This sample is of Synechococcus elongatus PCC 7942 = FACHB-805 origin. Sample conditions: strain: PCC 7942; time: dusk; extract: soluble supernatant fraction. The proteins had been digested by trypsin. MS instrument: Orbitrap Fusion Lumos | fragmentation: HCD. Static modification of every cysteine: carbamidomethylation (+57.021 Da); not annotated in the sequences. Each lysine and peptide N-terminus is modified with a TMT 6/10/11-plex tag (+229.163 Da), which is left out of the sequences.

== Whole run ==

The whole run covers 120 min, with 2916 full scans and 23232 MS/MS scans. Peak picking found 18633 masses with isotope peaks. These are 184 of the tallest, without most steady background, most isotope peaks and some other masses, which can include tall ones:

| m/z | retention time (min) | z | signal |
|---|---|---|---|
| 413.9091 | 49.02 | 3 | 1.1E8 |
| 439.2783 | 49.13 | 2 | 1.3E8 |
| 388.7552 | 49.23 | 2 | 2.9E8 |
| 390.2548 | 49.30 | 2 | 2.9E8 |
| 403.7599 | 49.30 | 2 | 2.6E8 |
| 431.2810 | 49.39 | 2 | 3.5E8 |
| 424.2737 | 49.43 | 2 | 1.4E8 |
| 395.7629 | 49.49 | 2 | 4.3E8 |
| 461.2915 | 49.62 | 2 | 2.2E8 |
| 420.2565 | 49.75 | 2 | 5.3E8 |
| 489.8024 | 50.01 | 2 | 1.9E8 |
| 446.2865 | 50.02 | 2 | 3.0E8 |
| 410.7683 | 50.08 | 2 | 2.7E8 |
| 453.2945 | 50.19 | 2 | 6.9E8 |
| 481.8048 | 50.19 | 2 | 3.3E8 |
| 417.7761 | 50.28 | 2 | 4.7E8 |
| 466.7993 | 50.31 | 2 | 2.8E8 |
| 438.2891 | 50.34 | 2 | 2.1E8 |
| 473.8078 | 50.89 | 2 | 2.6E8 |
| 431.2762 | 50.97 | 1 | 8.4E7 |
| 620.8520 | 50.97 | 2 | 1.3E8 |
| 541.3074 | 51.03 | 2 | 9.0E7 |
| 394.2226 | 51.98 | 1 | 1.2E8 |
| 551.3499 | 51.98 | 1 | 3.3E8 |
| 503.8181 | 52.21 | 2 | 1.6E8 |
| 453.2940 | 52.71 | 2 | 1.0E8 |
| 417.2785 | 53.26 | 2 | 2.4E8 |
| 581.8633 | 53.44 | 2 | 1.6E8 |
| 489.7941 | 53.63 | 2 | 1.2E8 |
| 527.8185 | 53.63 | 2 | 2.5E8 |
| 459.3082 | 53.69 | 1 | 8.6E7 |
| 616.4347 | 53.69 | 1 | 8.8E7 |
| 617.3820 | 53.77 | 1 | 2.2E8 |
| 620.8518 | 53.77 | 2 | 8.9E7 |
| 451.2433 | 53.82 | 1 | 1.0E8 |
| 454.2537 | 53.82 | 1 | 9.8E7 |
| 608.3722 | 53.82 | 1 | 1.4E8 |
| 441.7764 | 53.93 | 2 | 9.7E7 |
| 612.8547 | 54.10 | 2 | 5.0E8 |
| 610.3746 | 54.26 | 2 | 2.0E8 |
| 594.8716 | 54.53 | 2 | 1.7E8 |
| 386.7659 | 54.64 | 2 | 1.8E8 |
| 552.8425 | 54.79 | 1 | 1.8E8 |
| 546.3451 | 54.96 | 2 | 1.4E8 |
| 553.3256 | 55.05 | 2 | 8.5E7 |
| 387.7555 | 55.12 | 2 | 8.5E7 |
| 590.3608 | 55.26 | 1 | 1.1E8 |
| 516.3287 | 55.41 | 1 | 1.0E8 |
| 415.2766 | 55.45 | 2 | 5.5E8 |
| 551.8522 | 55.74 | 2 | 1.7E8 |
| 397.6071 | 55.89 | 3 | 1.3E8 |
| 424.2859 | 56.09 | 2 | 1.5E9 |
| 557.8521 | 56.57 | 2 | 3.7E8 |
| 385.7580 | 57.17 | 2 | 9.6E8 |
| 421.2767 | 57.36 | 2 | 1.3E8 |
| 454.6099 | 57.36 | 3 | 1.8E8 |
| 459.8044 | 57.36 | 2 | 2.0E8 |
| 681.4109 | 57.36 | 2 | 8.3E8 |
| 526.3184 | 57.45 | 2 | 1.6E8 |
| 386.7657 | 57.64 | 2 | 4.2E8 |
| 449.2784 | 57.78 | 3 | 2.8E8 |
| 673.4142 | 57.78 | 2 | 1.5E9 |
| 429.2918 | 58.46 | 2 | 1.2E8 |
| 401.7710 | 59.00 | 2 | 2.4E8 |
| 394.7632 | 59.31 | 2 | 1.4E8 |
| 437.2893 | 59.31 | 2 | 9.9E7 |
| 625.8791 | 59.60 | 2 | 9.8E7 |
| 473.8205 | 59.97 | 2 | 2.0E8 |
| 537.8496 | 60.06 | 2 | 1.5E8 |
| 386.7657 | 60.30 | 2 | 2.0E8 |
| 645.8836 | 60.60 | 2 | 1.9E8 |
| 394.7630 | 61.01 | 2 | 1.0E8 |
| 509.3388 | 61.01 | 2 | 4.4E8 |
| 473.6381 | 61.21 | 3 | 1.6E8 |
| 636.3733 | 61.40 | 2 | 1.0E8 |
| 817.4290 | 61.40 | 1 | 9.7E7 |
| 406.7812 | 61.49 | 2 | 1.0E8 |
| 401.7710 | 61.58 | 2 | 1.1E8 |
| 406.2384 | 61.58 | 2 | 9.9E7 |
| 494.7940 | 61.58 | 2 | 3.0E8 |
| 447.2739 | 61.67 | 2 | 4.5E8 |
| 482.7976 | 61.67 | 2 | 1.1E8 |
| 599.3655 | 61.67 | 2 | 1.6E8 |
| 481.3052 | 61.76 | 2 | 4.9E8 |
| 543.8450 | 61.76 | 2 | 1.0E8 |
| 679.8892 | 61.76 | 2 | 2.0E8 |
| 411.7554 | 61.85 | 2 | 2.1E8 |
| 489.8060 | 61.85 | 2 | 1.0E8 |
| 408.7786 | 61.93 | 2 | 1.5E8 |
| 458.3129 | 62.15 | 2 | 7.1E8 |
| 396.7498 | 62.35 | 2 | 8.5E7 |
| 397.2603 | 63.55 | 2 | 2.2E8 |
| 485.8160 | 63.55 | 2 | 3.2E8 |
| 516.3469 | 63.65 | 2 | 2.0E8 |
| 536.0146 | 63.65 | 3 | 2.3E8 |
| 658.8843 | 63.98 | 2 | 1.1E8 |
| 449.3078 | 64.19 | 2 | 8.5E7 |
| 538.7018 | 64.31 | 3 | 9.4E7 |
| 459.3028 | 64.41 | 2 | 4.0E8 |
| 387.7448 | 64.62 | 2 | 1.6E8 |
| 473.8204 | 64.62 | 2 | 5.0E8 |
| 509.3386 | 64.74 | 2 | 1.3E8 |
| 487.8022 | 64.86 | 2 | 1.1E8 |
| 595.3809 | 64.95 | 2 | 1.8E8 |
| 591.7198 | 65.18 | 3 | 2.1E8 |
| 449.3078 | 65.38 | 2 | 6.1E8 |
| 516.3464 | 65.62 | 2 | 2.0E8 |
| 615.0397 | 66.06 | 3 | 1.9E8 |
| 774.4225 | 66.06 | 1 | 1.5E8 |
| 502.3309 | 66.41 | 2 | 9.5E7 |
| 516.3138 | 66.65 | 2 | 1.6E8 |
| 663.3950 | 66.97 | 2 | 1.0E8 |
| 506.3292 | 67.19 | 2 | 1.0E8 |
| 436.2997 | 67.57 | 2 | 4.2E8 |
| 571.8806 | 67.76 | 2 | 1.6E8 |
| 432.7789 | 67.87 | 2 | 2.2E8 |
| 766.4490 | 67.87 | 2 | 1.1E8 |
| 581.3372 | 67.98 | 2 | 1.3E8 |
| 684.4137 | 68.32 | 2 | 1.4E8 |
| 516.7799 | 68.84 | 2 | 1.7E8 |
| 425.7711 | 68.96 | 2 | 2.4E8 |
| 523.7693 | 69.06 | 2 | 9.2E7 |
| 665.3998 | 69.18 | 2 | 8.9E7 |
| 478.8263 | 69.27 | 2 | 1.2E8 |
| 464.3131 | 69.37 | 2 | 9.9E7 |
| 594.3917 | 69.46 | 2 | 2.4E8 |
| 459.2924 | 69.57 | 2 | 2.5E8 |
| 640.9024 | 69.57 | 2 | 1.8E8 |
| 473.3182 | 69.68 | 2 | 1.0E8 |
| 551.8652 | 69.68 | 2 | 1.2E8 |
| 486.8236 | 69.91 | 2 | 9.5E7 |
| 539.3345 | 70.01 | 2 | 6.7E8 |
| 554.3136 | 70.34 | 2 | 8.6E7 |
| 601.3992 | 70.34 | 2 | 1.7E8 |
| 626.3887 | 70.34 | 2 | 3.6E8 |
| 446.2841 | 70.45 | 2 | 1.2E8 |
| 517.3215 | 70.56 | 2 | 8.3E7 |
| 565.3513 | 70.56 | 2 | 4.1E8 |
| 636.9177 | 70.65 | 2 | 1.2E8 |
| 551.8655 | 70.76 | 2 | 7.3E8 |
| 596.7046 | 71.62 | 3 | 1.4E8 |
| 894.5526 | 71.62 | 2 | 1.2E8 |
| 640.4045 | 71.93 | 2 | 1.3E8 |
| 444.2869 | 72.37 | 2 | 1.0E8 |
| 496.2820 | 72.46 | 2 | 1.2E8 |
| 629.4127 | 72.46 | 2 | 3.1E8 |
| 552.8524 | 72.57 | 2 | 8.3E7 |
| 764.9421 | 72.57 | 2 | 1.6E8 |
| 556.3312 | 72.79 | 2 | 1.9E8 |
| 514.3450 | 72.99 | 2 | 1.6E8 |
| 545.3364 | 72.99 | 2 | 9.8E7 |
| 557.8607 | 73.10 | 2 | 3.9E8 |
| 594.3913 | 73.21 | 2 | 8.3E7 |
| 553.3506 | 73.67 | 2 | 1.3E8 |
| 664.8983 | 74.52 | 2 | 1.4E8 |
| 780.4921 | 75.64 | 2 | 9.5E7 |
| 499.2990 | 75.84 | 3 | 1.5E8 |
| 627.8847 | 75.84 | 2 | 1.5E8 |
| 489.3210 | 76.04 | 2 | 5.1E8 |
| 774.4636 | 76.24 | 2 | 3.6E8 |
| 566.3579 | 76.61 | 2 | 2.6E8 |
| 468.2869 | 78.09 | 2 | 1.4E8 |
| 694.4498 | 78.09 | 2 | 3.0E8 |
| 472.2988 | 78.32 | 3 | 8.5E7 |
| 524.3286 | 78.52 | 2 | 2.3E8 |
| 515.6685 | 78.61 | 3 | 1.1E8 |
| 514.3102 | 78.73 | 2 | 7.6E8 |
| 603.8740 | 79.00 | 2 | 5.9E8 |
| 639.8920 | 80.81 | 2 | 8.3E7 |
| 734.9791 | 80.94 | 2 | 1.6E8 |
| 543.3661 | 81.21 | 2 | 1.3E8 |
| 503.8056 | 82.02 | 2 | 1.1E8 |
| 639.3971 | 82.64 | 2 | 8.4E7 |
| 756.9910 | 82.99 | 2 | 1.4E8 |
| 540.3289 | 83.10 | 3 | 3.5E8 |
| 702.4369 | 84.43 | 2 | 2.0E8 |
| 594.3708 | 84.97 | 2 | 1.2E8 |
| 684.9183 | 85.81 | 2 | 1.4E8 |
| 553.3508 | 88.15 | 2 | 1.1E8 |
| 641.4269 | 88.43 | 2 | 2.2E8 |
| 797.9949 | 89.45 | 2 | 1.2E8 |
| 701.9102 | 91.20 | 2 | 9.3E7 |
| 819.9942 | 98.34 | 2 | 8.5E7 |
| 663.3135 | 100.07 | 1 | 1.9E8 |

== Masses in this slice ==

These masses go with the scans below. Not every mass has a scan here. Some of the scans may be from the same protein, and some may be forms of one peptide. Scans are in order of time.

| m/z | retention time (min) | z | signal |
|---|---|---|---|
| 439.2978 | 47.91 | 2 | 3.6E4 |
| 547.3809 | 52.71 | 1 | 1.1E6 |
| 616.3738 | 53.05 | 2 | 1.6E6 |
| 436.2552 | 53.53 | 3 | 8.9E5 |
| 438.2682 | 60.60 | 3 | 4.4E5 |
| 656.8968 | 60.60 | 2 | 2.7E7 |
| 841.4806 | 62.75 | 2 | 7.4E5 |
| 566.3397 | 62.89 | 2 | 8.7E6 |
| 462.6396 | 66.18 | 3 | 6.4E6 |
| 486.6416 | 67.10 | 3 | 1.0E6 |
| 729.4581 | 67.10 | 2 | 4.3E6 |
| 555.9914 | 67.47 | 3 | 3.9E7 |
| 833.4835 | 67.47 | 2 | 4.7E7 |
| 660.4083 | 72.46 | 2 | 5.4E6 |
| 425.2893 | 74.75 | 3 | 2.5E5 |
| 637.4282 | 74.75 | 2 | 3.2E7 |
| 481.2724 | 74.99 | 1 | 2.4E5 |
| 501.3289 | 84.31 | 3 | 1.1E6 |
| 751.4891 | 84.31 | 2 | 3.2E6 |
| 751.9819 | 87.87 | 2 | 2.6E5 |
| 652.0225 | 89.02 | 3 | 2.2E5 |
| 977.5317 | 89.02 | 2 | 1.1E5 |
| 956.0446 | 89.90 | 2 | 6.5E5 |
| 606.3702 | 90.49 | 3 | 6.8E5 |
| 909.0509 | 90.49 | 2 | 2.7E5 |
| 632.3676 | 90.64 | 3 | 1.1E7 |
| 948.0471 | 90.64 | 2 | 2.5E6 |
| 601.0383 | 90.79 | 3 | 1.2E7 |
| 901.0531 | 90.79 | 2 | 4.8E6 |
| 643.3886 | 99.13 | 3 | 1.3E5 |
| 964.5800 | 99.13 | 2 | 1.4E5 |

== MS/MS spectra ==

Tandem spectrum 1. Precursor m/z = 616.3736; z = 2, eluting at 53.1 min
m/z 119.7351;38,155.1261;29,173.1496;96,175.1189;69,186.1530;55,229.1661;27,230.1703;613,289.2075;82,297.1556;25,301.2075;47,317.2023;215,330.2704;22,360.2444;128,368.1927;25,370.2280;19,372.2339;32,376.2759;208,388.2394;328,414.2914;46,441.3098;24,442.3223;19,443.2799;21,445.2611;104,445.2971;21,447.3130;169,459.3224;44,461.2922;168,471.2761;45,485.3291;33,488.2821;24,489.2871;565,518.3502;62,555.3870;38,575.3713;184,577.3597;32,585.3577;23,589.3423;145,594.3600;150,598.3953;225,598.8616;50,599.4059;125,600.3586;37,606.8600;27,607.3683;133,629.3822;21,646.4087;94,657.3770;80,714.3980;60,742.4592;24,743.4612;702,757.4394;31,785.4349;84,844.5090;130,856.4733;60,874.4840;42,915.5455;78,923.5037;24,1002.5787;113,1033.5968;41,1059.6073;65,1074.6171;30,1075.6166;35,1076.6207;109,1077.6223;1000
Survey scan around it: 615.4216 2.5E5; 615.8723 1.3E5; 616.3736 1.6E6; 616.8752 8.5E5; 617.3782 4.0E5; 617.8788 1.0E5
Peaks accounted for: 230.1703 [cleaved tag]; 289.2075 [a1]; 297.1556 [internal PAGA]; 317.2023 [b1]; 360.2444 [a2]; 368.1927 [internal PAGAA]; 370.2280 [b2-H2O]; 372.2339 [y6 2+]; 376.2759 [y1]; 388.2394 [b2]; 447.3130 [y2]; 461.2922 [a3]; 471.2761 [b3-H2O]; 489.2871 [b3]; 518.3502 [y3]; 575.3713 [y4]; 607.3683 [p-H2O 2+]; 629.3822 [y5-NH3]; 646.4087 [y5]; 657.3770 [b5]; 714.3980 [b6]; 743.4612 [y6]; 757.4394 [a7]; 785.4349 [b7]; 844.5090 [y7]; 856.4733 [b8]; 915.5455 [y8]
Candidate: SATPAGAAK (very high)

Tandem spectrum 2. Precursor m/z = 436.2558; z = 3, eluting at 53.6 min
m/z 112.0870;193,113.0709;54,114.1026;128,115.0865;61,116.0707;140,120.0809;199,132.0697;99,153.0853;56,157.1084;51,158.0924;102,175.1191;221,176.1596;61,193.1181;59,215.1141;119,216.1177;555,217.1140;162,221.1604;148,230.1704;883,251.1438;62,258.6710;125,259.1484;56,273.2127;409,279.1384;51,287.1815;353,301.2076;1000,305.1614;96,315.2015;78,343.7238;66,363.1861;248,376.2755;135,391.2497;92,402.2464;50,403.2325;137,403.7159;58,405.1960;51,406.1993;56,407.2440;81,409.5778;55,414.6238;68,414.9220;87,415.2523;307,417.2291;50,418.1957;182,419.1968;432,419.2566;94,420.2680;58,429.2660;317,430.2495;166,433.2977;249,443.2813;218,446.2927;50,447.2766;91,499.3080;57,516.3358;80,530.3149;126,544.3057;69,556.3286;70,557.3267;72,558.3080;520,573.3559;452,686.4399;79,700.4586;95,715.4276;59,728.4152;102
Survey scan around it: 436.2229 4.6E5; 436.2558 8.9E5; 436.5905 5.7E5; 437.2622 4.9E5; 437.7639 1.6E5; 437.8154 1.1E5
Peaks accounted for: 230.1704 [cleaved tag]; 273.2127 [a1]; 301.2076 [b1]; 376.2755 [y1]; 414.9220 [p-CH4SO 3+]; 429.2660 [b2]; 430.2495 [p-H2O 3+]; 433.2977 [y2]; 516.3358 [y3-CH4SO]; 557.3267 [b3]; 573.3559 [y4-CH4SO]; 686.4399 [y5-CH4SO]
Candidate: AQQLGM(+15.99)GK (very high)

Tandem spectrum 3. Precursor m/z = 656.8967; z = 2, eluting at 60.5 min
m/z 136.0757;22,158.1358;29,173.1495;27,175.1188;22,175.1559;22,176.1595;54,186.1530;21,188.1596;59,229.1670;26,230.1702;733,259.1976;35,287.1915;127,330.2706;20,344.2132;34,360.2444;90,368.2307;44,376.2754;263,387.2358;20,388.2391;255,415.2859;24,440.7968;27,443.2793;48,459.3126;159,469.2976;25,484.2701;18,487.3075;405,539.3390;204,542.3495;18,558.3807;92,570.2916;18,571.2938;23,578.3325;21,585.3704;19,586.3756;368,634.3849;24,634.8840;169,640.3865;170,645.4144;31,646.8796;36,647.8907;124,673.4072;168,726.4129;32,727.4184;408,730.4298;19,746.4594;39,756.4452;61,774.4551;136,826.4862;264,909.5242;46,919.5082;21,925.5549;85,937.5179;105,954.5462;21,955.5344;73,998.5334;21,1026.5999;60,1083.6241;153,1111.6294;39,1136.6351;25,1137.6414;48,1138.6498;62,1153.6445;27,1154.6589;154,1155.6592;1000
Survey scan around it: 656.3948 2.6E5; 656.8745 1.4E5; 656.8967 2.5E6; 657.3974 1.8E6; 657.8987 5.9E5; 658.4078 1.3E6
Peaks accounted for: 136.0757 [Y immonium]; 230.1702 [cleaved tag]; 259.1976 [a1]; 287.1915 [b1]; 360.2444 [a2]; 376.2754 [y1]; 388.2391 [b2]; 459.3126 [a3]; 469.2976 [b3-H2O]; 487.3075 [b3]; 539.3390 [y2]; 558.3807 [a4]; 586.3756 [b4]; 640.3865 [y3]; 645.4144 [a5]; 647.8907 [p-H2O 2+]; 673.4072 [b5]; 727.4184 [y4]; 746.4594 [a6]; 756.4452 [b6-H2O]; 774.4551 [b6]; 826.4862 [y5]; 909.5242 [a7]; 919.5082 [b7-H2O]; 925.5549 [y6]; 937.5179 [b7]; 1026.5999 [y7]
Candidate: GTVVSTYK (very high)

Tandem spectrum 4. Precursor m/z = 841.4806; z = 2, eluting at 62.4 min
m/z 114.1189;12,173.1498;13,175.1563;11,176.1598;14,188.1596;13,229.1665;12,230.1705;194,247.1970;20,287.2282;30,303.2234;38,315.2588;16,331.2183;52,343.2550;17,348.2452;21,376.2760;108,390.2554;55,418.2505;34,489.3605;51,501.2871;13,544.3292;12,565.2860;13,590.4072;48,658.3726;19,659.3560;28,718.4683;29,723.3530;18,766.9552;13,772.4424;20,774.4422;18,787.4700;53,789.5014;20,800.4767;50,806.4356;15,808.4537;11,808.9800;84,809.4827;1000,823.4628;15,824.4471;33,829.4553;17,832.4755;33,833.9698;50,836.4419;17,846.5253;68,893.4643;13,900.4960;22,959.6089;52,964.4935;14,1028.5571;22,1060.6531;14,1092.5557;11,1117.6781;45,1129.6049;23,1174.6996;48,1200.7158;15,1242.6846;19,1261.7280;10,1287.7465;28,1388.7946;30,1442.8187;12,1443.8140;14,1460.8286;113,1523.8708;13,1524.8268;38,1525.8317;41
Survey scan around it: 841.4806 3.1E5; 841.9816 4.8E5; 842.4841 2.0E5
Peaks accounted for: 230.1705 [cleaved tag]; 303.2234 [a1]; 331.2183 [b1]; 376.2760 [y1]; 390.2554 [a2]; 418.2505 [b2]; 489.3605 [y2]; 501.2871 [b3-CH4SO]; 565.2860 [b3]; 590.4072 [y3]; 659.3560 [b5-CH4SO]; 718.4683 [y4]; 723.3530 [b5]; 772.4424 [b6-CH4SO]; 789.5014 [y5]; 808.4537 [a6]; 809.4827 [p-CH4SO 2+]; 829.4553 [b7-CH4SO]; 832.4755 [p-H2O 2+]; 836.4419 [b6]; 846.5253 [y6]; 893.4643 [b7]; 900.4960 [b8-CH4SO]; 959.6089 [y7]; 964.4935 [b8]; 1028.5571 [b9-CH4SO]; 1060.6531 [y8]; 1092.5557 [b9]; 1117.6781 [y9]; 1129.6049 [b10-CH4SO]; 1200.7158 [y10-CH4SO]; 1242.6846 [b11-CH4SO]; 1287.7465 [y11-CH4SO]
Candidate: TSM(+15.99)GTLGAQTLK (very high)

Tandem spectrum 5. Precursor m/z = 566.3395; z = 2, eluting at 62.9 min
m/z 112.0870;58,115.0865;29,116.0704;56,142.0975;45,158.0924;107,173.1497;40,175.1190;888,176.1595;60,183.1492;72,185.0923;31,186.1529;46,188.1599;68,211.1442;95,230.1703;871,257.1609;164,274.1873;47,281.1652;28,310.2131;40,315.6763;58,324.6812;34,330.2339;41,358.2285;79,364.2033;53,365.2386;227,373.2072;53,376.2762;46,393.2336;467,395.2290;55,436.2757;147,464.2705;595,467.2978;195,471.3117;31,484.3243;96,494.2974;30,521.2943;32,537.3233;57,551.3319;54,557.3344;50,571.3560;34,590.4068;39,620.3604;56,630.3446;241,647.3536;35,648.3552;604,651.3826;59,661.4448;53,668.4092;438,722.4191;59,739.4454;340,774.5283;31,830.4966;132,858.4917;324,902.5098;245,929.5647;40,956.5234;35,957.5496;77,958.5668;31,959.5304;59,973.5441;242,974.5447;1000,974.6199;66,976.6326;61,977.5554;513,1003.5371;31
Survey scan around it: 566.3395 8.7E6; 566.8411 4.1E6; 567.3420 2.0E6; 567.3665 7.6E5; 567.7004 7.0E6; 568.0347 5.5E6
Peaks accounted for: 112.0870 [R-NH3 immonium]; 158.0924 [y1-NH3]; 175.1190 [y1]; 183.1492 [internal PL-CO]; 185.0923 [internal PS]; 211.1442 [internal PL]; 230.1703 [cleaved tag]; 257.1609 [y2-NH3]; 274.1873 [y2]; 310.2131 [internal PLV]; 365.2386 [a1]; 393.2336 [b1]; 395.2290 [internal PSPL]; 436.2757 [a2]; 464.2705 [b2]; 467.2978 [y4-NH3]; 484.3243 [y4]; 494.2974 [internal PSPLV]; 557.3344 [p-H2O 2+]; 571.3560 [y5]; 620.3604 [a4]; 630.3446 [b4-H2O]; 648.3552 [b4]; 651.3826 [y6-NH3]; 668.4092 [y6]; 722.4191 [y7-NH3]; 739.4454 [y7]; 830.4966 [a6]; 858.4917 [b6]
Candidate: YAPSPLVR (very high)

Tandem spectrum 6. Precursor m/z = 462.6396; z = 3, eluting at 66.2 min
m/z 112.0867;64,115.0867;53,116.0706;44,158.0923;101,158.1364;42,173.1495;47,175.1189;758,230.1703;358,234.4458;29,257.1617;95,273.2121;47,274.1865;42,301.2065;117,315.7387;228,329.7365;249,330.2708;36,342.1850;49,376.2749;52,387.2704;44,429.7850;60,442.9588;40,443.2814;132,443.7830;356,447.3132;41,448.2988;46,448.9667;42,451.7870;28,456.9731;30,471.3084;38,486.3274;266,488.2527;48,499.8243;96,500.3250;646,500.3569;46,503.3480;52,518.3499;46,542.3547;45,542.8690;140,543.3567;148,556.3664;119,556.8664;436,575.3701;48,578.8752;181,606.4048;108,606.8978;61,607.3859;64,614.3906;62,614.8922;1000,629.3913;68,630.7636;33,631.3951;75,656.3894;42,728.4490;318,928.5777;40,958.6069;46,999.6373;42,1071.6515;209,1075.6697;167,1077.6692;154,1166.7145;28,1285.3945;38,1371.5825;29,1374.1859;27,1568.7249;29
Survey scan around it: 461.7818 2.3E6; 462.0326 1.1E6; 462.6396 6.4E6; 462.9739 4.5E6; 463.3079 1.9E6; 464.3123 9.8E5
Peaks accounted for: 112.0867 [R-NH3 immonium]; 158.0923 [y1-NH3]; 175.1189 [y1]; 230.1703 [cleaved tag]; 257.1617 [y2-NH3]; 273.2121 [a1]; 274.1865 [y2]; 301.2065 [b1]; 329.7365 [b2 2+]; 342.1850 [internal PML]; 387.2704 [y3]; 443.7830 [b4 2+]; 500.3250 [b5 2+]; 500.3569 [y4]; 543.3567 [y7 2+]; 556.8664 [b6 2+]; 606.4048 [b7 2+]; 606.8978 [b7 2+ isotope]; 631.3951 [y5]; 728.4490 [y6]; 999.6373 [b5]
Candidate: AKPMLLVR (very high)

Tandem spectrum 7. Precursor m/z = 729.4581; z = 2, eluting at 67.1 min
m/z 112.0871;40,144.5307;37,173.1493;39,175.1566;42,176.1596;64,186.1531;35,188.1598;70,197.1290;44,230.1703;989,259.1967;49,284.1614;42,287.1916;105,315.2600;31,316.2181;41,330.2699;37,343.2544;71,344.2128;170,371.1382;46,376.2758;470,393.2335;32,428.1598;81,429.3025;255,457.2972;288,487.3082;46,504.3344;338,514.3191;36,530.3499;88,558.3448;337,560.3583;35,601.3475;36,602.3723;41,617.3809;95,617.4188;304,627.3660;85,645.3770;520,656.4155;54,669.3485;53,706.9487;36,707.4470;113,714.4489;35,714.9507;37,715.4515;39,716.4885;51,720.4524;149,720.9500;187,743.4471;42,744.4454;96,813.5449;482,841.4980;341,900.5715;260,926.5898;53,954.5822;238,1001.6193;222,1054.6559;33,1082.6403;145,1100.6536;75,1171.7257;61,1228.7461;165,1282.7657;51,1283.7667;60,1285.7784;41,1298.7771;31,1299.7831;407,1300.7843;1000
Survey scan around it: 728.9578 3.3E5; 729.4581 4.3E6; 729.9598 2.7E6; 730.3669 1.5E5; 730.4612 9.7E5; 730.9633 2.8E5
Peaks accounted for: 197.1290 [internal PV]; 230.1703 [cleaved tag]; 259.1967 [a1]; 284.1614 [internal SPV]; 287.1916 [b1]; 316.2181 [a2]; 344.2128 [b2]; 376.2758 [y1]; 429.3025 [a3]; 457.2972 [b3]; 487.3082 [y2-NH3]; 504.3344 [y2]; 530.3499 [a4]; 558.3448 [b4]; 617.3809 [a5]; 617.4188 [y3]; 627.3660 [b5-H2O]; 645.3770 [b5]; 716.4885 [y4]; 720.4524 [p-H2O 2+]; 720.9500 [p-NH3 2+]; 813.5449 [y5]; 841.4980 [b7]; 900.5715 [y6]; 926.5898 [a8]; 954.5822 [b8]; 1001.6193 [y7]; 1054.6559 [a9]; 1082.6403 [b9]; 1171.7257 [y9]
Candidate: GGLTSPVLQK (very high)

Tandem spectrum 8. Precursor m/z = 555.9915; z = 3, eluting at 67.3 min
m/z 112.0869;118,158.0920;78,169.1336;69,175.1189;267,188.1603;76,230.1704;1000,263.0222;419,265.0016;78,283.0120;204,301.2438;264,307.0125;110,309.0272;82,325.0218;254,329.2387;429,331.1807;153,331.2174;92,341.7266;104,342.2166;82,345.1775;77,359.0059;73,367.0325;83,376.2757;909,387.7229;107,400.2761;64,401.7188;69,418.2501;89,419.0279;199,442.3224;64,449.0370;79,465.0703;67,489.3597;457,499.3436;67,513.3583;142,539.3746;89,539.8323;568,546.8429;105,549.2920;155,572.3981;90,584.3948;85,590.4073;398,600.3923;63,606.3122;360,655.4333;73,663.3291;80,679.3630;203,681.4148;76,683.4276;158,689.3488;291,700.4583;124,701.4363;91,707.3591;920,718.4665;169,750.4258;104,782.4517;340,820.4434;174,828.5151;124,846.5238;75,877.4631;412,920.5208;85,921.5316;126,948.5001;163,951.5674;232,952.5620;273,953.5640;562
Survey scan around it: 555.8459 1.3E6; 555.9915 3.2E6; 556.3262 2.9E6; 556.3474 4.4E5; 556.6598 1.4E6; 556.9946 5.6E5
Relative to scan 4, this peptide measures about 15.99 Da lighter. Shared peaks include that scan's b1, b2, y1, y2, y3, y4 and y6. Shifted by that mass: scan 4's b3 to 549.2920, b5 to 707.3591, b6 to 820.4434, b7 to 877.4631, b8 to 948.5001.
Peaks accounted for: 230.1704 [cleaved tag]; 331.2174 [b1]; 376.2757 [y1]; 418.2501 [b2]; 489.3597 [y2]; 549.2920 [b3]; 572.3981 [y3-H2O]; 590.4073 [y3]; 606.3122 [b4]; 679.3630 [a5]; 689.3488 [b5-H2O]; 700.4583 [y4-H2O]; 701.4363 [y4-NH3]; 707.3591 [b5]; 718.4665 [y4]; 820.4434 [b6]; 828.5151 [y6-H2O]; 846.5238 [y6]; 877.4631 [b7]; 948.5001 [b8]
Candidate: TSMGTLGAQTLK (very high)

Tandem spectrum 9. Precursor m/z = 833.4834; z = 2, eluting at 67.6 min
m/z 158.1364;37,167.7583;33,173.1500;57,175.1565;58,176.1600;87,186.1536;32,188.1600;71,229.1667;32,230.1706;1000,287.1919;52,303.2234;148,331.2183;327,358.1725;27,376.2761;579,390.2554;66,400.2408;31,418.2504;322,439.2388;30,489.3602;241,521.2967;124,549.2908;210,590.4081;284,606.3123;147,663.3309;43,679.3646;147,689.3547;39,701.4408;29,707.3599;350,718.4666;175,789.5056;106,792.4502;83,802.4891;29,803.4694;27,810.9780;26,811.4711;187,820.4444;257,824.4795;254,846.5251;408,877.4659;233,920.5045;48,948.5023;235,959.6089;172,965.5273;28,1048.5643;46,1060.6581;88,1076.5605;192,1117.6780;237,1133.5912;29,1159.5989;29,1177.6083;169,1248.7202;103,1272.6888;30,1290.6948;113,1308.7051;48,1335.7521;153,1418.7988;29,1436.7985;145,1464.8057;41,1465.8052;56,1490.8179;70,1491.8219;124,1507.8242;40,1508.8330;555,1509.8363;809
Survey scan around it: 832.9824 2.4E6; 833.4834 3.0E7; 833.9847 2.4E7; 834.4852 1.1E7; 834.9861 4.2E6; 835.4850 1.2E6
Same neutral mass as scan 8, at another charge and at about the same time. Recurring here: that scan's b6, b7, b8, y1, y2, y3, y4 and y6.
Peaks accounted for: 230.1706 [cleaved tag]; 303.2234 [a1]; 331.2183 [b1]; 358.1725 [internal GAQT]; 376.2761 [y1]; 390.2554 [a2]; 400.2408 [b2-H2O]; 418.2504 [b2]; 489.3602 [y2]; 521.2967 [a3]; 549.2908 [b3]; 590.4081 [y3]; 606.3123 [b4]; 679.3646 [a5]; 689.3547 [b5-H2O]; 701.4408 [y4-NH3]; 707.3599 [b5]; 718.4666 [y4]; 789.5056 [y5]; 792.4502 [a6]; 820.4444 [b6]; 824.4795 [p-H2O 2+]; 846.5251 [y6]; 877.4659 [b7]; 920.5045 [a8]; 948.5023 [b8]; 959.6089 [y7]; 1048.5643 [a9]; 1060.6581 [y8]; 1076.5605 [b9]; 1117.6780 [y9]; 1159.5989 [b10-H2O]; 1177.6083 [b10]; 1248.7202 [y10]; 1272.6888 [b11-H2O]; 1290.6948 [b11]; 1335.7521 [y11]
Candidate: TSMGTLGAQTLK (very high)

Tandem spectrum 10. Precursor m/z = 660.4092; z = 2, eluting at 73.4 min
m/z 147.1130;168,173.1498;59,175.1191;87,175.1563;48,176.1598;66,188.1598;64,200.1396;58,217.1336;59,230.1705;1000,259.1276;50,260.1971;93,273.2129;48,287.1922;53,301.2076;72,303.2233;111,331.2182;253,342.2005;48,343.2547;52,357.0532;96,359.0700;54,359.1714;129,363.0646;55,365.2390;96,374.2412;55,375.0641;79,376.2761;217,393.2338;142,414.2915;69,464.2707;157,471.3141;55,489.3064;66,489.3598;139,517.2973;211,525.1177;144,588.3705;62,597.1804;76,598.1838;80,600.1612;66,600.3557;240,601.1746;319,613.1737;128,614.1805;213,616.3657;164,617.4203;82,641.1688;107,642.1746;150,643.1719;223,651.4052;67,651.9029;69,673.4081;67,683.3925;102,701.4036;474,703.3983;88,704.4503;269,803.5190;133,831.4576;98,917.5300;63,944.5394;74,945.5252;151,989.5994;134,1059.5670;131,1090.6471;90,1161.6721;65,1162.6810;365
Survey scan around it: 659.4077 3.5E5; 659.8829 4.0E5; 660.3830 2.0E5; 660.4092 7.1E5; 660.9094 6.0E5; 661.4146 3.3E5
Peaks accounted for: 230.1705 [cleaved tag]; 303.2233 [a1]; 331.2182 [b1]; 376.2761 [y1]; 489.3064 [a2]; 489.3598 [y2]; 517.2973 [b2]; 588.3705 [a3]; 616.3657 [b3]; 617.4203 [y3]; 651.4052 [p-H2O 2+]; 651.9029 [p-H2O 2+ isotope]; 703.3983 [b4]; 704.4503 [y4]; 803.5190 [y5]; 831.4576 [b5]; 944.5394 [b6]; 989.5994 [y6]
Candidate: TWVSQLK (very high)

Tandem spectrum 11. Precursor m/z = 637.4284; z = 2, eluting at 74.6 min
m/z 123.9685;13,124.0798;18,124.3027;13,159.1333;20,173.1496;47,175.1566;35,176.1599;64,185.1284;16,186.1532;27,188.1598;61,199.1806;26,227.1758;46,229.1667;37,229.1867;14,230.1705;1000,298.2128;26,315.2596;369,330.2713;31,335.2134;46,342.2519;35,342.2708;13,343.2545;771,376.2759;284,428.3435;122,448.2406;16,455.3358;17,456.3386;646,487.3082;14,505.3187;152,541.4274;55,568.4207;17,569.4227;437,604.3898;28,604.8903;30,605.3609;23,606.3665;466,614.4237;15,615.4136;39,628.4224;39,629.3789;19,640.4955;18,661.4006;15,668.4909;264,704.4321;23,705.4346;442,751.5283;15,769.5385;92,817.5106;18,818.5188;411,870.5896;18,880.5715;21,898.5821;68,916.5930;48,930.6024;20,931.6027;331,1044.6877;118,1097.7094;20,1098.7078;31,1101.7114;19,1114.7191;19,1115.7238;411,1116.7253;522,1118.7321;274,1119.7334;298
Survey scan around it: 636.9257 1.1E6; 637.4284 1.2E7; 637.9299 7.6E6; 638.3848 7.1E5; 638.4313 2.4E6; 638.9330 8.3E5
Peaks accounted for: 199.1806 [internal II-CO]; 227.1758 [internal II]; 230.1705 [cleaved tag]; 315.2596 [a1]; 343.2545 [b1]; 376.2759 [y1]; 428.3435 [a2]; 456.3386 [b2]; 487.3082 [y2-H2O]; 505.3187 [y2]; 541.4274 [a3]; 569.4227 [b3]; 606.3665 [y3]; 628.4224 [p-H2O 2+]; 640.4955 [a4]; 668.4909 [b4]; 705.4346 [y4]; 751.5283 [b5-H2O]; 769.5385 [b5]; 818.5188 [y5]; 870.5896 [a6]; 880.5715 [b6-H2O]; 898.5821 [b6]; 931.6027 [y6]
Candidate: LIIVTEK (very high)

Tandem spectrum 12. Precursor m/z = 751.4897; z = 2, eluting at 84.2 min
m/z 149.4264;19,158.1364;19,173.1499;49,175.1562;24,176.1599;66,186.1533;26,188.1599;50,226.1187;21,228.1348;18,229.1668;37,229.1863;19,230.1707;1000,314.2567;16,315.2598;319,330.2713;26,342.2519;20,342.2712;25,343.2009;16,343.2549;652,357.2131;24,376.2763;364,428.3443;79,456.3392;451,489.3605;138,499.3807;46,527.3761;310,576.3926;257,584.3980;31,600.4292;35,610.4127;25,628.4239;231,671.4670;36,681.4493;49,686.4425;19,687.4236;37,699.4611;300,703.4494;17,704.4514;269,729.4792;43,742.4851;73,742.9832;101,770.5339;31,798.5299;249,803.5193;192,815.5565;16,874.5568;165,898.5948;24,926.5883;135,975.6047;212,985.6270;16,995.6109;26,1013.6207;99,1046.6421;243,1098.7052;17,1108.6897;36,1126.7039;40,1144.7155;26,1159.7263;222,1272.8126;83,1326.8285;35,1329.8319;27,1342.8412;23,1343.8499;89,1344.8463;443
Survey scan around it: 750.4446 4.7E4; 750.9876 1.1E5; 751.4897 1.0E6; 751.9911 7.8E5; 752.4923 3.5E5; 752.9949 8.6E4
Peaks accounted for: 228.1348 [internal VQ]; 230.1707 [cleaved tag]; 315.2598 [a1]; 343.2009 [internal ATAV]; 343.2549 [b1]; 357.2131 [internal LATA]; 376.2763 [y1]; 428.3443 [a2]; 456.3392 [b2]; 489.3605 [y2]; 499.3807 [a3]; 527.3761 [b3]; 576.3926 [y3]; 600.4292 [a4]; 610.4127 [b4-H2O]; 628.4239 [b4]; 671.4670 [a5]; 681.4493 [b5-H2O]; 686.4425 [y4-H2O]; 687.4236 [y4-NH3]; 699.4611 [b5]; 704.4514 [y4]; 742.4851 [p-H2O 2+]; 742.9832 [p-NH3 2+]; 770.5339 [a6]; 798.5299 [b6]; 803.5193 [y5]; 874.5568 [y6]; 898.5948 [a7]; 926.5883 [b7]; 975.6047 [y7]; 985.6270 [a8]; 995.6109 [b8-H2O]; 1013.6207 [b8]; 1046.6421 [y8]; 1098.7052 [a9]; 1108.6897 [b9-H2O]; 1126.7039 [b9]; 1159.7263 [y9]
Candidate: LLATAVQSLK (very high)

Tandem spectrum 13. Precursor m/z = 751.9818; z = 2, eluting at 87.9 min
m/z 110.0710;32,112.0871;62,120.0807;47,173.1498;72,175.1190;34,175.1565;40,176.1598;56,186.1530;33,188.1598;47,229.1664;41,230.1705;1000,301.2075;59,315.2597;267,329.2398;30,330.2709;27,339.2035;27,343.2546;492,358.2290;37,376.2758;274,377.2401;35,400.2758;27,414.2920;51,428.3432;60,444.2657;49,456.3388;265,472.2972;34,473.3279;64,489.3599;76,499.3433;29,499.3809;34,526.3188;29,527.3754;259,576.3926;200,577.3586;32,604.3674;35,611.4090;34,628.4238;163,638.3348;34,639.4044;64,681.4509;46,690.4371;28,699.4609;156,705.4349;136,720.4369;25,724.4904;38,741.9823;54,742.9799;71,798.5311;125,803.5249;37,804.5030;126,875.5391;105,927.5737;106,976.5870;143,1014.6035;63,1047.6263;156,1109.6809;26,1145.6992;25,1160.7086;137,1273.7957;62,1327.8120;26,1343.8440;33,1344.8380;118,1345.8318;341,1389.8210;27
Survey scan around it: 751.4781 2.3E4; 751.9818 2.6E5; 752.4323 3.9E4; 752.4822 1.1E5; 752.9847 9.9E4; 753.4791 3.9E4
Compared with scan 12, the neutral mass is about 0.98 Da heavier. The peaks in common include that scan's b2, b3, b4, b5, b6, y1, y2 and y3. Shifted by that mass: that scan's b7 to 927.5737, b8 to 1014.6035, y4 to 705.4349, y5 to 804.5030, y6 to 875.5391.
Peaks accounted for: 230.1705 [cleaved tag]; 315.2597 [a1]; 343.2546 [b1]; 376.2758 [y1]; 428.3432 [a2]; 456.3388 [b2]; 489.3599 [y2]; 499.3809 [a3]; 527.3754 [b3]; 576.3926 [y3]; 628.4238 [b4]; 681.4509 [b5-H2O]; 699.4609 [b5]; 705.4349 [y4]; 742.9799 [p-H2O 2+]; 798.5311 [b6]; 804.5030 [y5]; 875.5391 [y6]; 927.5737 [b7]; 976.5870 [y7]; 1014.6035 [b8]; 1047.6263 [y8]; 1109.6809 [b9-H2O]; 1160.7086 [y9]
Candidate: LLATAVQ(+0.98)SLK (very high)

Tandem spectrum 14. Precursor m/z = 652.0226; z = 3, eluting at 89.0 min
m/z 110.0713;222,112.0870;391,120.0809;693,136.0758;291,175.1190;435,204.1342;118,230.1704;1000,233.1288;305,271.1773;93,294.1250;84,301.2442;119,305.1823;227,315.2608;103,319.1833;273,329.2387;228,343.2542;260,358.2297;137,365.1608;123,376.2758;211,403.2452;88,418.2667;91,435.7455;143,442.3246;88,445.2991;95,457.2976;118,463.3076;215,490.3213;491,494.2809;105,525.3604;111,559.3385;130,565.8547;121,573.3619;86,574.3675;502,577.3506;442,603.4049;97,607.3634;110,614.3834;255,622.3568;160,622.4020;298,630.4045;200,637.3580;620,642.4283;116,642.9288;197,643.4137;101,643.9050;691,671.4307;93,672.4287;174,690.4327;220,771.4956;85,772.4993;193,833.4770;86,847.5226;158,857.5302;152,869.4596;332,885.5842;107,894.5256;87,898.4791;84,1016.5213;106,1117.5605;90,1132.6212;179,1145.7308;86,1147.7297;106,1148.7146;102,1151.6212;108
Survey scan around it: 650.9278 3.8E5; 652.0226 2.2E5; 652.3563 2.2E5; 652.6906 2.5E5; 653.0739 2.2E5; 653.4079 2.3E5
Peaks accounted for: 120.0809 [F immonium]; 136.0758 [Y immonium]; 230.1704 [cleaved tag]; 315.2608 [a1]; 343.2542 [b1]; 376.2758 [y1]; 445.2991 [y2-H2O]; 463.3076 [y2]; 490.3213 [b2]; 559.3385 [y3-H2O]; 573.3619 [b3-CH4SO]; 577.3506 [y3]; 637.3580 [b3]; 672.4287 [y4-H2O]; 690.4327 [y4]; 833.4770 [b5-CH4SO]; 894.5256 [y6]; 1117.5605 [b7]
Candidate: IFM(+15.99)PYYGFLNSK (very high)

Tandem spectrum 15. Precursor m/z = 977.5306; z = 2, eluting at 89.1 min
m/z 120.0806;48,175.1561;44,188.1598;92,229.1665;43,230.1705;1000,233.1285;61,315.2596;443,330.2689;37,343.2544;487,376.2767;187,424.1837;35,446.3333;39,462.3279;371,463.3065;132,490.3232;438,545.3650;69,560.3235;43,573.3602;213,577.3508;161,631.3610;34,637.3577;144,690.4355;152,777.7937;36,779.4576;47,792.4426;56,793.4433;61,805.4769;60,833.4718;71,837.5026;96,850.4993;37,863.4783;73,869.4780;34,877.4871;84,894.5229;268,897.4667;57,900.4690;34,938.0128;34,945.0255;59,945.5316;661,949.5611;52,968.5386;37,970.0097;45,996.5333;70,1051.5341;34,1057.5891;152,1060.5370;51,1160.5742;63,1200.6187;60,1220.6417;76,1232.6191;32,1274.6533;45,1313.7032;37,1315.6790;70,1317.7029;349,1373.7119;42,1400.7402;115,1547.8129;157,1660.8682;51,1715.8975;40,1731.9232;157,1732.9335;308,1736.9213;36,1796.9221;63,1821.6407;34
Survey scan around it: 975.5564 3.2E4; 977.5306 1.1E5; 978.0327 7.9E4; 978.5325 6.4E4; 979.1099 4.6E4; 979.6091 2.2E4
The same neutral mass as scan 14, at another charge and at about the same time. Recurring here: scan 14's b1, b2, b3, y1, y2, y3, y4 and y6.
Peaks accounted for: 120.0806 [F immonium]; 230.1705 [cleaved tag]; 315.2596 [a1]; 343.2544 [b1]; 376.2767 [y1]; 424.1837 [internal PYY]; 462.3279 [a2]; 463.3065 [y2]; 490.3232 [b2]; 560.3235 [y3-NH3]; 573.3602 [b3-CH4SO]; 577.3508 [y3]; 637.3577 [b3]; 690.4355 [y4]; 833.4718 [b5-CH4SO]; 837.5026 [y5]; 869.4780 [a5]; 894.5229 [y6]; 897.4667 [b5]; 945.5316 [p-CH4SO 2+]; 996.5333 [b6-CH4SO]; 1057.5891 [y7]; 1060.5370 [b6]; 1200.6187 [b8-CH4SO]; 1220.6417 [y8]; 1313.7032 [b9-CH4SO]; 1317.7029 [y9]; 1400.7402 [y10-CH4SO]; 1547.8129 [y11-CH4SO]
Candidate: IFM(+15.99)PYYGFLNSK (very high)

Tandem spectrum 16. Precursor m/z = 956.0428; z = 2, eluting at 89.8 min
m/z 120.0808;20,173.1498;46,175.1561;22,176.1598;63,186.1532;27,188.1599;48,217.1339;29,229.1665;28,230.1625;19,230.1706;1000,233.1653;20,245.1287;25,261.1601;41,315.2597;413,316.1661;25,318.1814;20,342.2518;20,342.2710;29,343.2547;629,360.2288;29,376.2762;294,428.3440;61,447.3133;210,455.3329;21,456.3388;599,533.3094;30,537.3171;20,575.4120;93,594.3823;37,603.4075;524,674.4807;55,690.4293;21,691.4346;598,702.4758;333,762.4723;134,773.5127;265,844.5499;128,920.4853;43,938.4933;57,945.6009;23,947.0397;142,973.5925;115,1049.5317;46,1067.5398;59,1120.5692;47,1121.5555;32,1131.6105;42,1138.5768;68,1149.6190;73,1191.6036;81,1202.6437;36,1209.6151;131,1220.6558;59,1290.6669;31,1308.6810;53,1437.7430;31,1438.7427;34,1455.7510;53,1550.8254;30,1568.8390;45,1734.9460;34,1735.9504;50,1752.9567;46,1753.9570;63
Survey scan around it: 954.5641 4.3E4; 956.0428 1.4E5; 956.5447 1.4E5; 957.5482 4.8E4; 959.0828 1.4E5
Peaks accounted for: -
Candidate: unassigned

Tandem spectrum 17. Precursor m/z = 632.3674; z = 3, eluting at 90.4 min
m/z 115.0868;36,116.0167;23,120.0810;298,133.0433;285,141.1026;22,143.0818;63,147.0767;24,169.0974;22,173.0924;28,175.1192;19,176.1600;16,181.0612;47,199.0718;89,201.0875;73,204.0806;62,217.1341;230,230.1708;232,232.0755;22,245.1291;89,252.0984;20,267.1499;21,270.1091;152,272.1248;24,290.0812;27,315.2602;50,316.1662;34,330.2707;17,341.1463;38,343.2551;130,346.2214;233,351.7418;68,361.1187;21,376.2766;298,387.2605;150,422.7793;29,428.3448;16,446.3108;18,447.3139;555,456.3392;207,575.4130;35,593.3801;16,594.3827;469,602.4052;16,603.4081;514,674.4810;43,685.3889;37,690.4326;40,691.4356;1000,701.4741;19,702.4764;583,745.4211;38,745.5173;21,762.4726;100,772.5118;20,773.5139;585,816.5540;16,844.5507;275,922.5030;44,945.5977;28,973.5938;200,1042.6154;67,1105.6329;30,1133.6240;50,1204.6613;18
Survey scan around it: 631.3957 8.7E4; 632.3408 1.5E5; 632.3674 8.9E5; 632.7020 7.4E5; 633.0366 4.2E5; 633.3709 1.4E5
Peaks accounted for: 115.0868 [internal AA-CO]; 120.0810 [F immonium]; 133.0433 [C(cam) immonium]; 141.1026 [internal AP-CO]; 143.0818 [internal AA]; 169.0974 [internal AP]; 173.0924 [internal AE-CO]; 201.0875 [internal AE]; 204.0806 [internal CA-CO]; 217.1341 [internal PF-CO]; 230.1708 [cleaved tag]; 232.0755 [internal CA]; 245.1291 [internal PF]; 272.1248 [internal AAE]; 290.0812 [internal EC]; 315.2602 [a1]; 316.1662 [internal APF]; 343.2551 [b1]; 346.2214 [y4 2+]; 361.1187 [internal AEC]; 376.2766 [y1]; 428.3448 [a2]; 447.3139 [y2]; 456.3392 [b2]; 575.4130 [a3]; 594.3827 [y3]; 603.4081 [b3]; 674.4810 [a4]; 691.4356 [y4]; 702.4764 [b4]; 745.5173 [a5]; 762.4726 [y5]; 773.5139 [b5]; 816.5540 [a6]; 844.5507 [b6]; 922.5030 [y6]; 945.5977 [a7]; 973.5938 [b7]; 1105.6329 [a8]; 1133.6240 [b8]; 1204.6613 [b9]
Candidate: ILFVAAECAPFAK (very high)

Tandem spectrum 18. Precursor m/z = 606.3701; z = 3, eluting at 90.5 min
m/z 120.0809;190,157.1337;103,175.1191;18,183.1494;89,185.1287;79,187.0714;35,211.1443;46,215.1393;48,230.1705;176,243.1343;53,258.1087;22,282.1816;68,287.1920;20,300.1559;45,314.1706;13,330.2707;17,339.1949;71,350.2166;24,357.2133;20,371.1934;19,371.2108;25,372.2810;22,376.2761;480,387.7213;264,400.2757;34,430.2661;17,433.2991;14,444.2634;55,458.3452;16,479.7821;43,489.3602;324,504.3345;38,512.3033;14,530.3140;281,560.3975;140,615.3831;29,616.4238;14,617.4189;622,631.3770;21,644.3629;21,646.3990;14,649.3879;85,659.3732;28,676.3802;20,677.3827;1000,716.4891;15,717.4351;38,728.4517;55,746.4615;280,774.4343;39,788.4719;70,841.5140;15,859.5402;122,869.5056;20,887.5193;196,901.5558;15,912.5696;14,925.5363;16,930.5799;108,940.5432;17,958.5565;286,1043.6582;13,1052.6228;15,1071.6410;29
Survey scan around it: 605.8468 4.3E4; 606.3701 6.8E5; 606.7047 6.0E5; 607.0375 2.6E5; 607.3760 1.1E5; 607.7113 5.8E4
Peaks accounted for: -
Candidate: no confident match

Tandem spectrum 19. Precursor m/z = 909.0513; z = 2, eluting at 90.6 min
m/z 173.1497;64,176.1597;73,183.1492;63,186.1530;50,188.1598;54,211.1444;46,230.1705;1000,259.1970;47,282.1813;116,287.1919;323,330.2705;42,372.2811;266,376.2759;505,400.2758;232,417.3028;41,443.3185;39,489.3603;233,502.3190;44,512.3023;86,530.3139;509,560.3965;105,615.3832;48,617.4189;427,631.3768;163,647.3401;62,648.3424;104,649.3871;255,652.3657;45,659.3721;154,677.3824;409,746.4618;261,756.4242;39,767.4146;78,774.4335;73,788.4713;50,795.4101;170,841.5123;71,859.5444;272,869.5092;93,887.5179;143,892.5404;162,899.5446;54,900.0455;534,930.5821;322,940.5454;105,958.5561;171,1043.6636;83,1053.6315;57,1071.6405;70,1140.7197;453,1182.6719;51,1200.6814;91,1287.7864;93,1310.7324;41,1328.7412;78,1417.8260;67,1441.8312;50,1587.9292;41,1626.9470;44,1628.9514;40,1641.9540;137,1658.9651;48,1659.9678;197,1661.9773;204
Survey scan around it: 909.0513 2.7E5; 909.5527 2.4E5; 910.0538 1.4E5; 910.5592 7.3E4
Peaks accounted for: -
Candidate: unknown

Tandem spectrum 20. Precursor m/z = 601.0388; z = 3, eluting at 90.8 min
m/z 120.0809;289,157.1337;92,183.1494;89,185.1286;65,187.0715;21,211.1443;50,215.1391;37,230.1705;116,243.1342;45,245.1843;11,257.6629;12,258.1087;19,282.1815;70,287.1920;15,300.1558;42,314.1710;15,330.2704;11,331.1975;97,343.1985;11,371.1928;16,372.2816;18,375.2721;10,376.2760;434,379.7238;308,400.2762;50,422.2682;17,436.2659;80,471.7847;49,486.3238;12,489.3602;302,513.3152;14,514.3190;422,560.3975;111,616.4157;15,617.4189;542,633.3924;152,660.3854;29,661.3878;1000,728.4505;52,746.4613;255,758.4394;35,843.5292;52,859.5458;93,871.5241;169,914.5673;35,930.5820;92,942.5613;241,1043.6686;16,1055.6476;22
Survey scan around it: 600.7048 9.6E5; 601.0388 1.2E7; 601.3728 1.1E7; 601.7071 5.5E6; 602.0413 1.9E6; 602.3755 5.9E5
Peaks accounted for: 120.0809 [F immonium]; 157.1337 [internal IA-CO]; 183.1494 [internal PI-CO]; 185.1286 [internal IA]; 187.0715 [internal EG]; 211.1443 [internal PI]; 215.1391 [internal LE-CO]; 230.1705 [cleaved tag]; 243.1342 [internal LE]; 245.1843 [y2 2+]; 258.1087 [internal EGA]; 282.1815 [internal PIA]; 287.1920 [b1]; 300.1558 [internal LEG]; 314.1710 [internal ALE]; 371.1928 [internal ALEG]; 372.2816 [a2]; 376.2760 [y1]; 400.2762 [b2]; 486.3238 [a3]; 489.3602 [y2]; 514.3190 [b3]; 560.3975 [y3]; 617.4189 [y4]; 633.3924 [a4]; 661.3878 [b4]; 728.4505 [y5-H2O]; 746.4613 [y5]; 758.4394 [b5]; 843.5292 [a6]; 859.5458 [y6]; 871.5241 [b6]; 914.5673 [a7]; 930.5820 [y7]; 942.5613 [b7]; 1043.6686 [y8]; 1055.6476 [b8]
Candidate: GINFPIALEGALK (very high)

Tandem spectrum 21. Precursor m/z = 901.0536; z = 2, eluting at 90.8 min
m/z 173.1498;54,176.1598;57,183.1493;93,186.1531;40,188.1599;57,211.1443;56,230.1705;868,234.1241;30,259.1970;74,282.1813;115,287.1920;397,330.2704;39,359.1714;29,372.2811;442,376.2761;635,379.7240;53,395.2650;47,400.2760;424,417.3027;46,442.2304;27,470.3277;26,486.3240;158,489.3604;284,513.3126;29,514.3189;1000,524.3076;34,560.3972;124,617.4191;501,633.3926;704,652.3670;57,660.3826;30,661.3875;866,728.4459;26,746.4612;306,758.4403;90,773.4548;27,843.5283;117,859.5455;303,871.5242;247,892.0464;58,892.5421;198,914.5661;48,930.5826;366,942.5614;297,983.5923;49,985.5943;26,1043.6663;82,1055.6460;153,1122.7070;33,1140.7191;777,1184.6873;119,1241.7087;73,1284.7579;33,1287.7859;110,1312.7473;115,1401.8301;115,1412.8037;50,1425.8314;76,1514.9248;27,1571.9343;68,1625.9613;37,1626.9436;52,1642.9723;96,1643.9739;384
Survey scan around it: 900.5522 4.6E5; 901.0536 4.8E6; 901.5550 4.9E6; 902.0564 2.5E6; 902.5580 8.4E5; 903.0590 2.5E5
Same neutral mass as scan 20, in a different charge state and at about the same time. Recurring here: scan 20's y1, y2, y3, y4, y5, y6, y7 and y8.
Peaks accounted for: 183.1493 [internal PI-CO]; 211.1443 [internal PI]; 230.1705 [cleaved tag]; 259.1970 [a1]; 282.1813 [internal PIA]; 287.1920 [b1]; 359.1714 [internal NFP]; 372.2811 [a2]; 376.2761 [y1]; 395.2650 [internal PIAL]; 400.2760 [b2]; 486.3240 [a3]; 489.3604 [y2]; 514.3189 [b3]; 524.3076 [internal PIALE]; 560.3972 [y3]; 617.4191 [y4]; 633.3926 [a4]; 661.3875 [b4]; 728.4459 [y5-H2O]; 746.4612 [y5]; 758.4403 [b5]; 843.5283 [a6]; 859.5455 [y6]; 871.5242 [b6]; 892.0464 [p-H2O 2+]; 892.5421 [p-NH3 2+]; 914.5661 [a7]; 930.5826 [y7]; 942.5614 [b7]; 1043.6663 [y8]; 1055.6460 [b8]; 1122.7070 [y9-H2O]; 1140.7191 [y9]; 1184.6873 [b9]; 1241.7087 [b10]; 1284.7579 [a11]; 1287.7859 [y10]; 1312.7473 [b11]; 1401.8301 [y11]; 1425.8314 [b12]; 1514.9248 [y12]
Candidate: GINFPIALEGALK (very high)

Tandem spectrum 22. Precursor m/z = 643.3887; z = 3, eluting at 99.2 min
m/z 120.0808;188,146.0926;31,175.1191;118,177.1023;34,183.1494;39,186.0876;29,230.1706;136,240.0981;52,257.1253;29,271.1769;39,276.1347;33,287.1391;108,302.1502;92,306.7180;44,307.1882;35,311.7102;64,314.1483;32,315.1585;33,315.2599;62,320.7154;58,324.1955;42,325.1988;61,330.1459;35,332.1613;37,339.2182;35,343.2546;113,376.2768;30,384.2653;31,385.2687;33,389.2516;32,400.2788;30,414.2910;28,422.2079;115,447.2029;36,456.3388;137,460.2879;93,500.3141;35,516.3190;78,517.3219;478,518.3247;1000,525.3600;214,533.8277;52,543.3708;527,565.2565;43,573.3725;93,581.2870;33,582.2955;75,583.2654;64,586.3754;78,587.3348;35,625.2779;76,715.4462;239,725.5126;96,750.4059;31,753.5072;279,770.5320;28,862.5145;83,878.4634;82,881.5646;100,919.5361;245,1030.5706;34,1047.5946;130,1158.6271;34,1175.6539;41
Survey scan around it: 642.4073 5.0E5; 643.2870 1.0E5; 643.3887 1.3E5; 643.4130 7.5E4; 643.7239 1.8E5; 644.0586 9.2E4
Peaks accounted for: 120.0808 [F immonium]; 175.1191 [y1]; 186.0876 [internal QG]; 230.1706 [cleaved tag]; 257.1253 [internal QQ]; 271.1769 [y2-NH3]; 276.1347 [internal GFA]; 314.1483 [internal QQG]; 315.2599 [a1]; 343.2546 [b1]; 389.2516 [y3]; 456.3388 [b2]; 460.2879 [y4]; 525.3600 [b3-H2O]; 543.3708 [b3]; 573.3725 [y5]; 715.4462 [y7]; 725.5126 [a5]; 753.5072 [b5]; 862.5145 [y8]; 881.5646 [b6]; 919.5361 [y9]; 1030.5706 [y10-NH3]; 1047.5946 [y10]; 1158.6271 [y11-NH3]; 1175.6539 [y11]
Candidate: LLSPLQQGFAAIATIR (very high)

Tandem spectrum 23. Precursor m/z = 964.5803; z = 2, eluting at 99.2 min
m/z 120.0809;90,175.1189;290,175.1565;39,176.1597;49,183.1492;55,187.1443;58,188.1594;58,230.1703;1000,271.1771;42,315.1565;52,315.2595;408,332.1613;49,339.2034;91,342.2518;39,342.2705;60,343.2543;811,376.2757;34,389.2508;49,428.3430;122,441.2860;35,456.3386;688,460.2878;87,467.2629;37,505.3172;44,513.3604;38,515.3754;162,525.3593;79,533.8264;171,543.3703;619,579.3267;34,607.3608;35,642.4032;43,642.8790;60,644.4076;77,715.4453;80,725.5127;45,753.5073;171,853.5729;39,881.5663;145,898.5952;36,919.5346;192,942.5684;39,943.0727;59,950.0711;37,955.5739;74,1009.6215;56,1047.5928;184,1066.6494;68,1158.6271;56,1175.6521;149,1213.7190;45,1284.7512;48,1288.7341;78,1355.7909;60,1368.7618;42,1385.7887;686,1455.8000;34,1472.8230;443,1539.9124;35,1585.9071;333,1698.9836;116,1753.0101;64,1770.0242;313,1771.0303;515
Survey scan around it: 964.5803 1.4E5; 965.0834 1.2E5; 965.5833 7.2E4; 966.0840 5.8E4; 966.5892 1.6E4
The same neutral mass as scan 22, at another charge and at about the same time. Recurring here: scan 22's b6, y1, y3, y4, y7, y9, y10 and y11.
Peaks accounted for: 120.0809 [F immonium]; 175.1189 [y1]; 230.1703 [cleaved tag]; 271.1771 [y2-NH3]; 315.2595 [a1]; 339.2034 [internal PLQ]; 343.2543 [b1]; 389.2508 [y3]; 428.3430 [a2]; 456.3386 [b2]; 460.2878 [y4]; 467.2629 [internal PLQQ]; 515.3754 [a3]; 525.3593 [b3-H2O]; 543.3703 [b3]; 579.3267 [y11-H2O 2+]; 644.4076 [y6]; 715.4453 [y7]; 725.5127 [a5]; 753.5073 [b5]; 853.5729 [a6]; 881.5663 [b6]; 919.5346 [y9]; 955.5739 [p-H2O 2+]; 1009.6215 [b7]; 1047.5928 [y10]; 1066.6494 [b8]; 1158.6271 [y11-NH3]; 1175.6521 [y11]; 1213.7190 [b9]; 1284.7512 [b10]; 1288.7341 [y12]; 1355.7909 [b11]; 1368.7618 [y13-NH3]; 1385.7887 [y13]; 1455.8000 [y14-NH3]; 1472.8230 [y14]; 1539.9124 [b13]; 1585.9071 [y15]
Candidate: LLSPLQQGFAAIATIR (very high)

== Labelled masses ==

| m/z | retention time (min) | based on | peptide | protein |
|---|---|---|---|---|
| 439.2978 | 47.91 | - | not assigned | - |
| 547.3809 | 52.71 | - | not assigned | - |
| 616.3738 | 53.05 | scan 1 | SATPAGAAK | IMP dehydrogenase related 2 (Q31M58) |
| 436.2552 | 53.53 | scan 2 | AQQLGM(+15.99)GK | IMP dehydrogenase related 2 (Q31M58) |
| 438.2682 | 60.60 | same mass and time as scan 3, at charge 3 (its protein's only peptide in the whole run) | GTVVSTYK | ccmL (rests on one peptide) |
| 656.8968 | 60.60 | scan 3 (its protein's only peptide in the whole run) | GTVVSTYK | ccmL (rests on one peptide) |
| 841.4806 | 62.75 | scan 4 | TSM(+15.99)GTLGAQTLK | IMP dehydrogenase related 2 (Q31M58) |
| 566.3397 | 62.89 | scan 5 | YAPSPLVR | glmS |
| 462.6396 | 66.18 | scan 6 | AKPMLLVR | UspA domain-containing protein (Q31QD7) |
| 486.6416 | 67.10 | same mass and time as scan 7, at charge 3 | GGLTSPVLQK | ATPase (Q31QS3) |
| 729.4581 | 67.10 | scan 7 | GGLTSPVLQK | ATPase (Q31QS3) |
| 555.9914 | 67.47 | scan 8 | TSMGTLGAQTLK | IMP dehydrogenase related 2 (Q31M58) |
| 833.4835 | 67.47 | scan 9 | TSMGTLGAQTLK | IMP dehydrogenase related 2 (Q31M58) |
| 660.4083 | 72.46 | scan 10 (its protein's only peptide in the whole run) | TWVSQLK | isiB (rests on one peptide) |
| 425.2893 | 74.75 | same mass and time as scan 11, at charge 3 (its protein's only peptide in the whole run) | LIIVTEK | Nitrogen regulatory protein P-II (Q31N63) (rests on one peptide) |
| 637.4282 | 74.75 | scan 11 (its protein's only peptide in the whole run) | LIIVTEK | Nitrogen regulatory protein P-II (Q31N63) (rests on one peptide) |
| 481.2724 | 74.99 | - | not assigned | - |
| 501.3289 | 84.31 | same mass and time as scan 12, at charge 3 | LLATAVQSLK | UspA domain-containing protein (Q31QD7) |
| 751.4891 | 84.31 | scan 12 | LLATAVQSLK | UspA domain-containing protein (Q31QD7) |
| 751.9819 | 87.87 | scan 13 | LLATAVQ(+0.98)SLK | UspA domain-containing protein (Q31QD7) |
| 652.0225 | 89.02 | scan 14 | IFM(+15.99)PYYGFLNSK | glgA |
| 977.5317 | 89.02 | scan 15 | IFM(+15.99)PYYGFLNSK | glgA |
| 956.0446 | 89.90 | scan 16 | not assigned | - |
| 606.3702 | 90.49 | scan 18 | not assigned | - |
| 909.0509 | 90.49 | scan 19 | not assigned | - |
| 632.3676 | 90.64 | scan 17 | ILFVAAECAPFAK | glgA |
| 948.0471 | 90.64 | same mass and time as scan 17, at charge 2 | ILFVAAECAPFAK | glgA |
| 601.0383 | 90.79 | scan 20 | GINFPIALEGALK | glmS |
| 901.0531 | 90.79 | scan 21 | GINFPIALEGALK | glmS |
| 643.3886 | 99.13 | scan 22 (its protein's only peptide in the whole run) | LLSPLQQGFAAIATIR | ATPase (Q31NM7) (rests on one peptide) |
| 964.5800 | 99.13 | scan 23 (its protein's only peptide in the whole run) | LLSPLQQGFAAIATIR | ATPase (Q31NM7) (rests on one peptide) |

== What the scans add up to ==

- Scans 1, 2, 4, 8 and 9: 3 peptides of IMP dehydrogenase related 2 (Synpcc7942_1831, Q31M58). These scans cover residues 136-144, 346-357 and 380-387 of its 387 residues.
- Scans 5, 20 and 21: 2 peptides of Glutamine--fructose-6-phosphate aminotransferase [isomerizing] (glmS, Q31QV3). These scans cover residues 358-365 and 508-520 of its 641 residues.
- Scans 6, 12 and 13: 2 peptides of UspA domain-containing protein (Synpcc7942_0700, Q31QD7). These scans cover residues 87-96 and 154-161 of its 306 residues.
- Scans 14, 15 and 17: 2 peptides of Glycogen synthase (glgA, Q935Y7). These scans cover residues 3-15 and 39-50 of its 465 residues.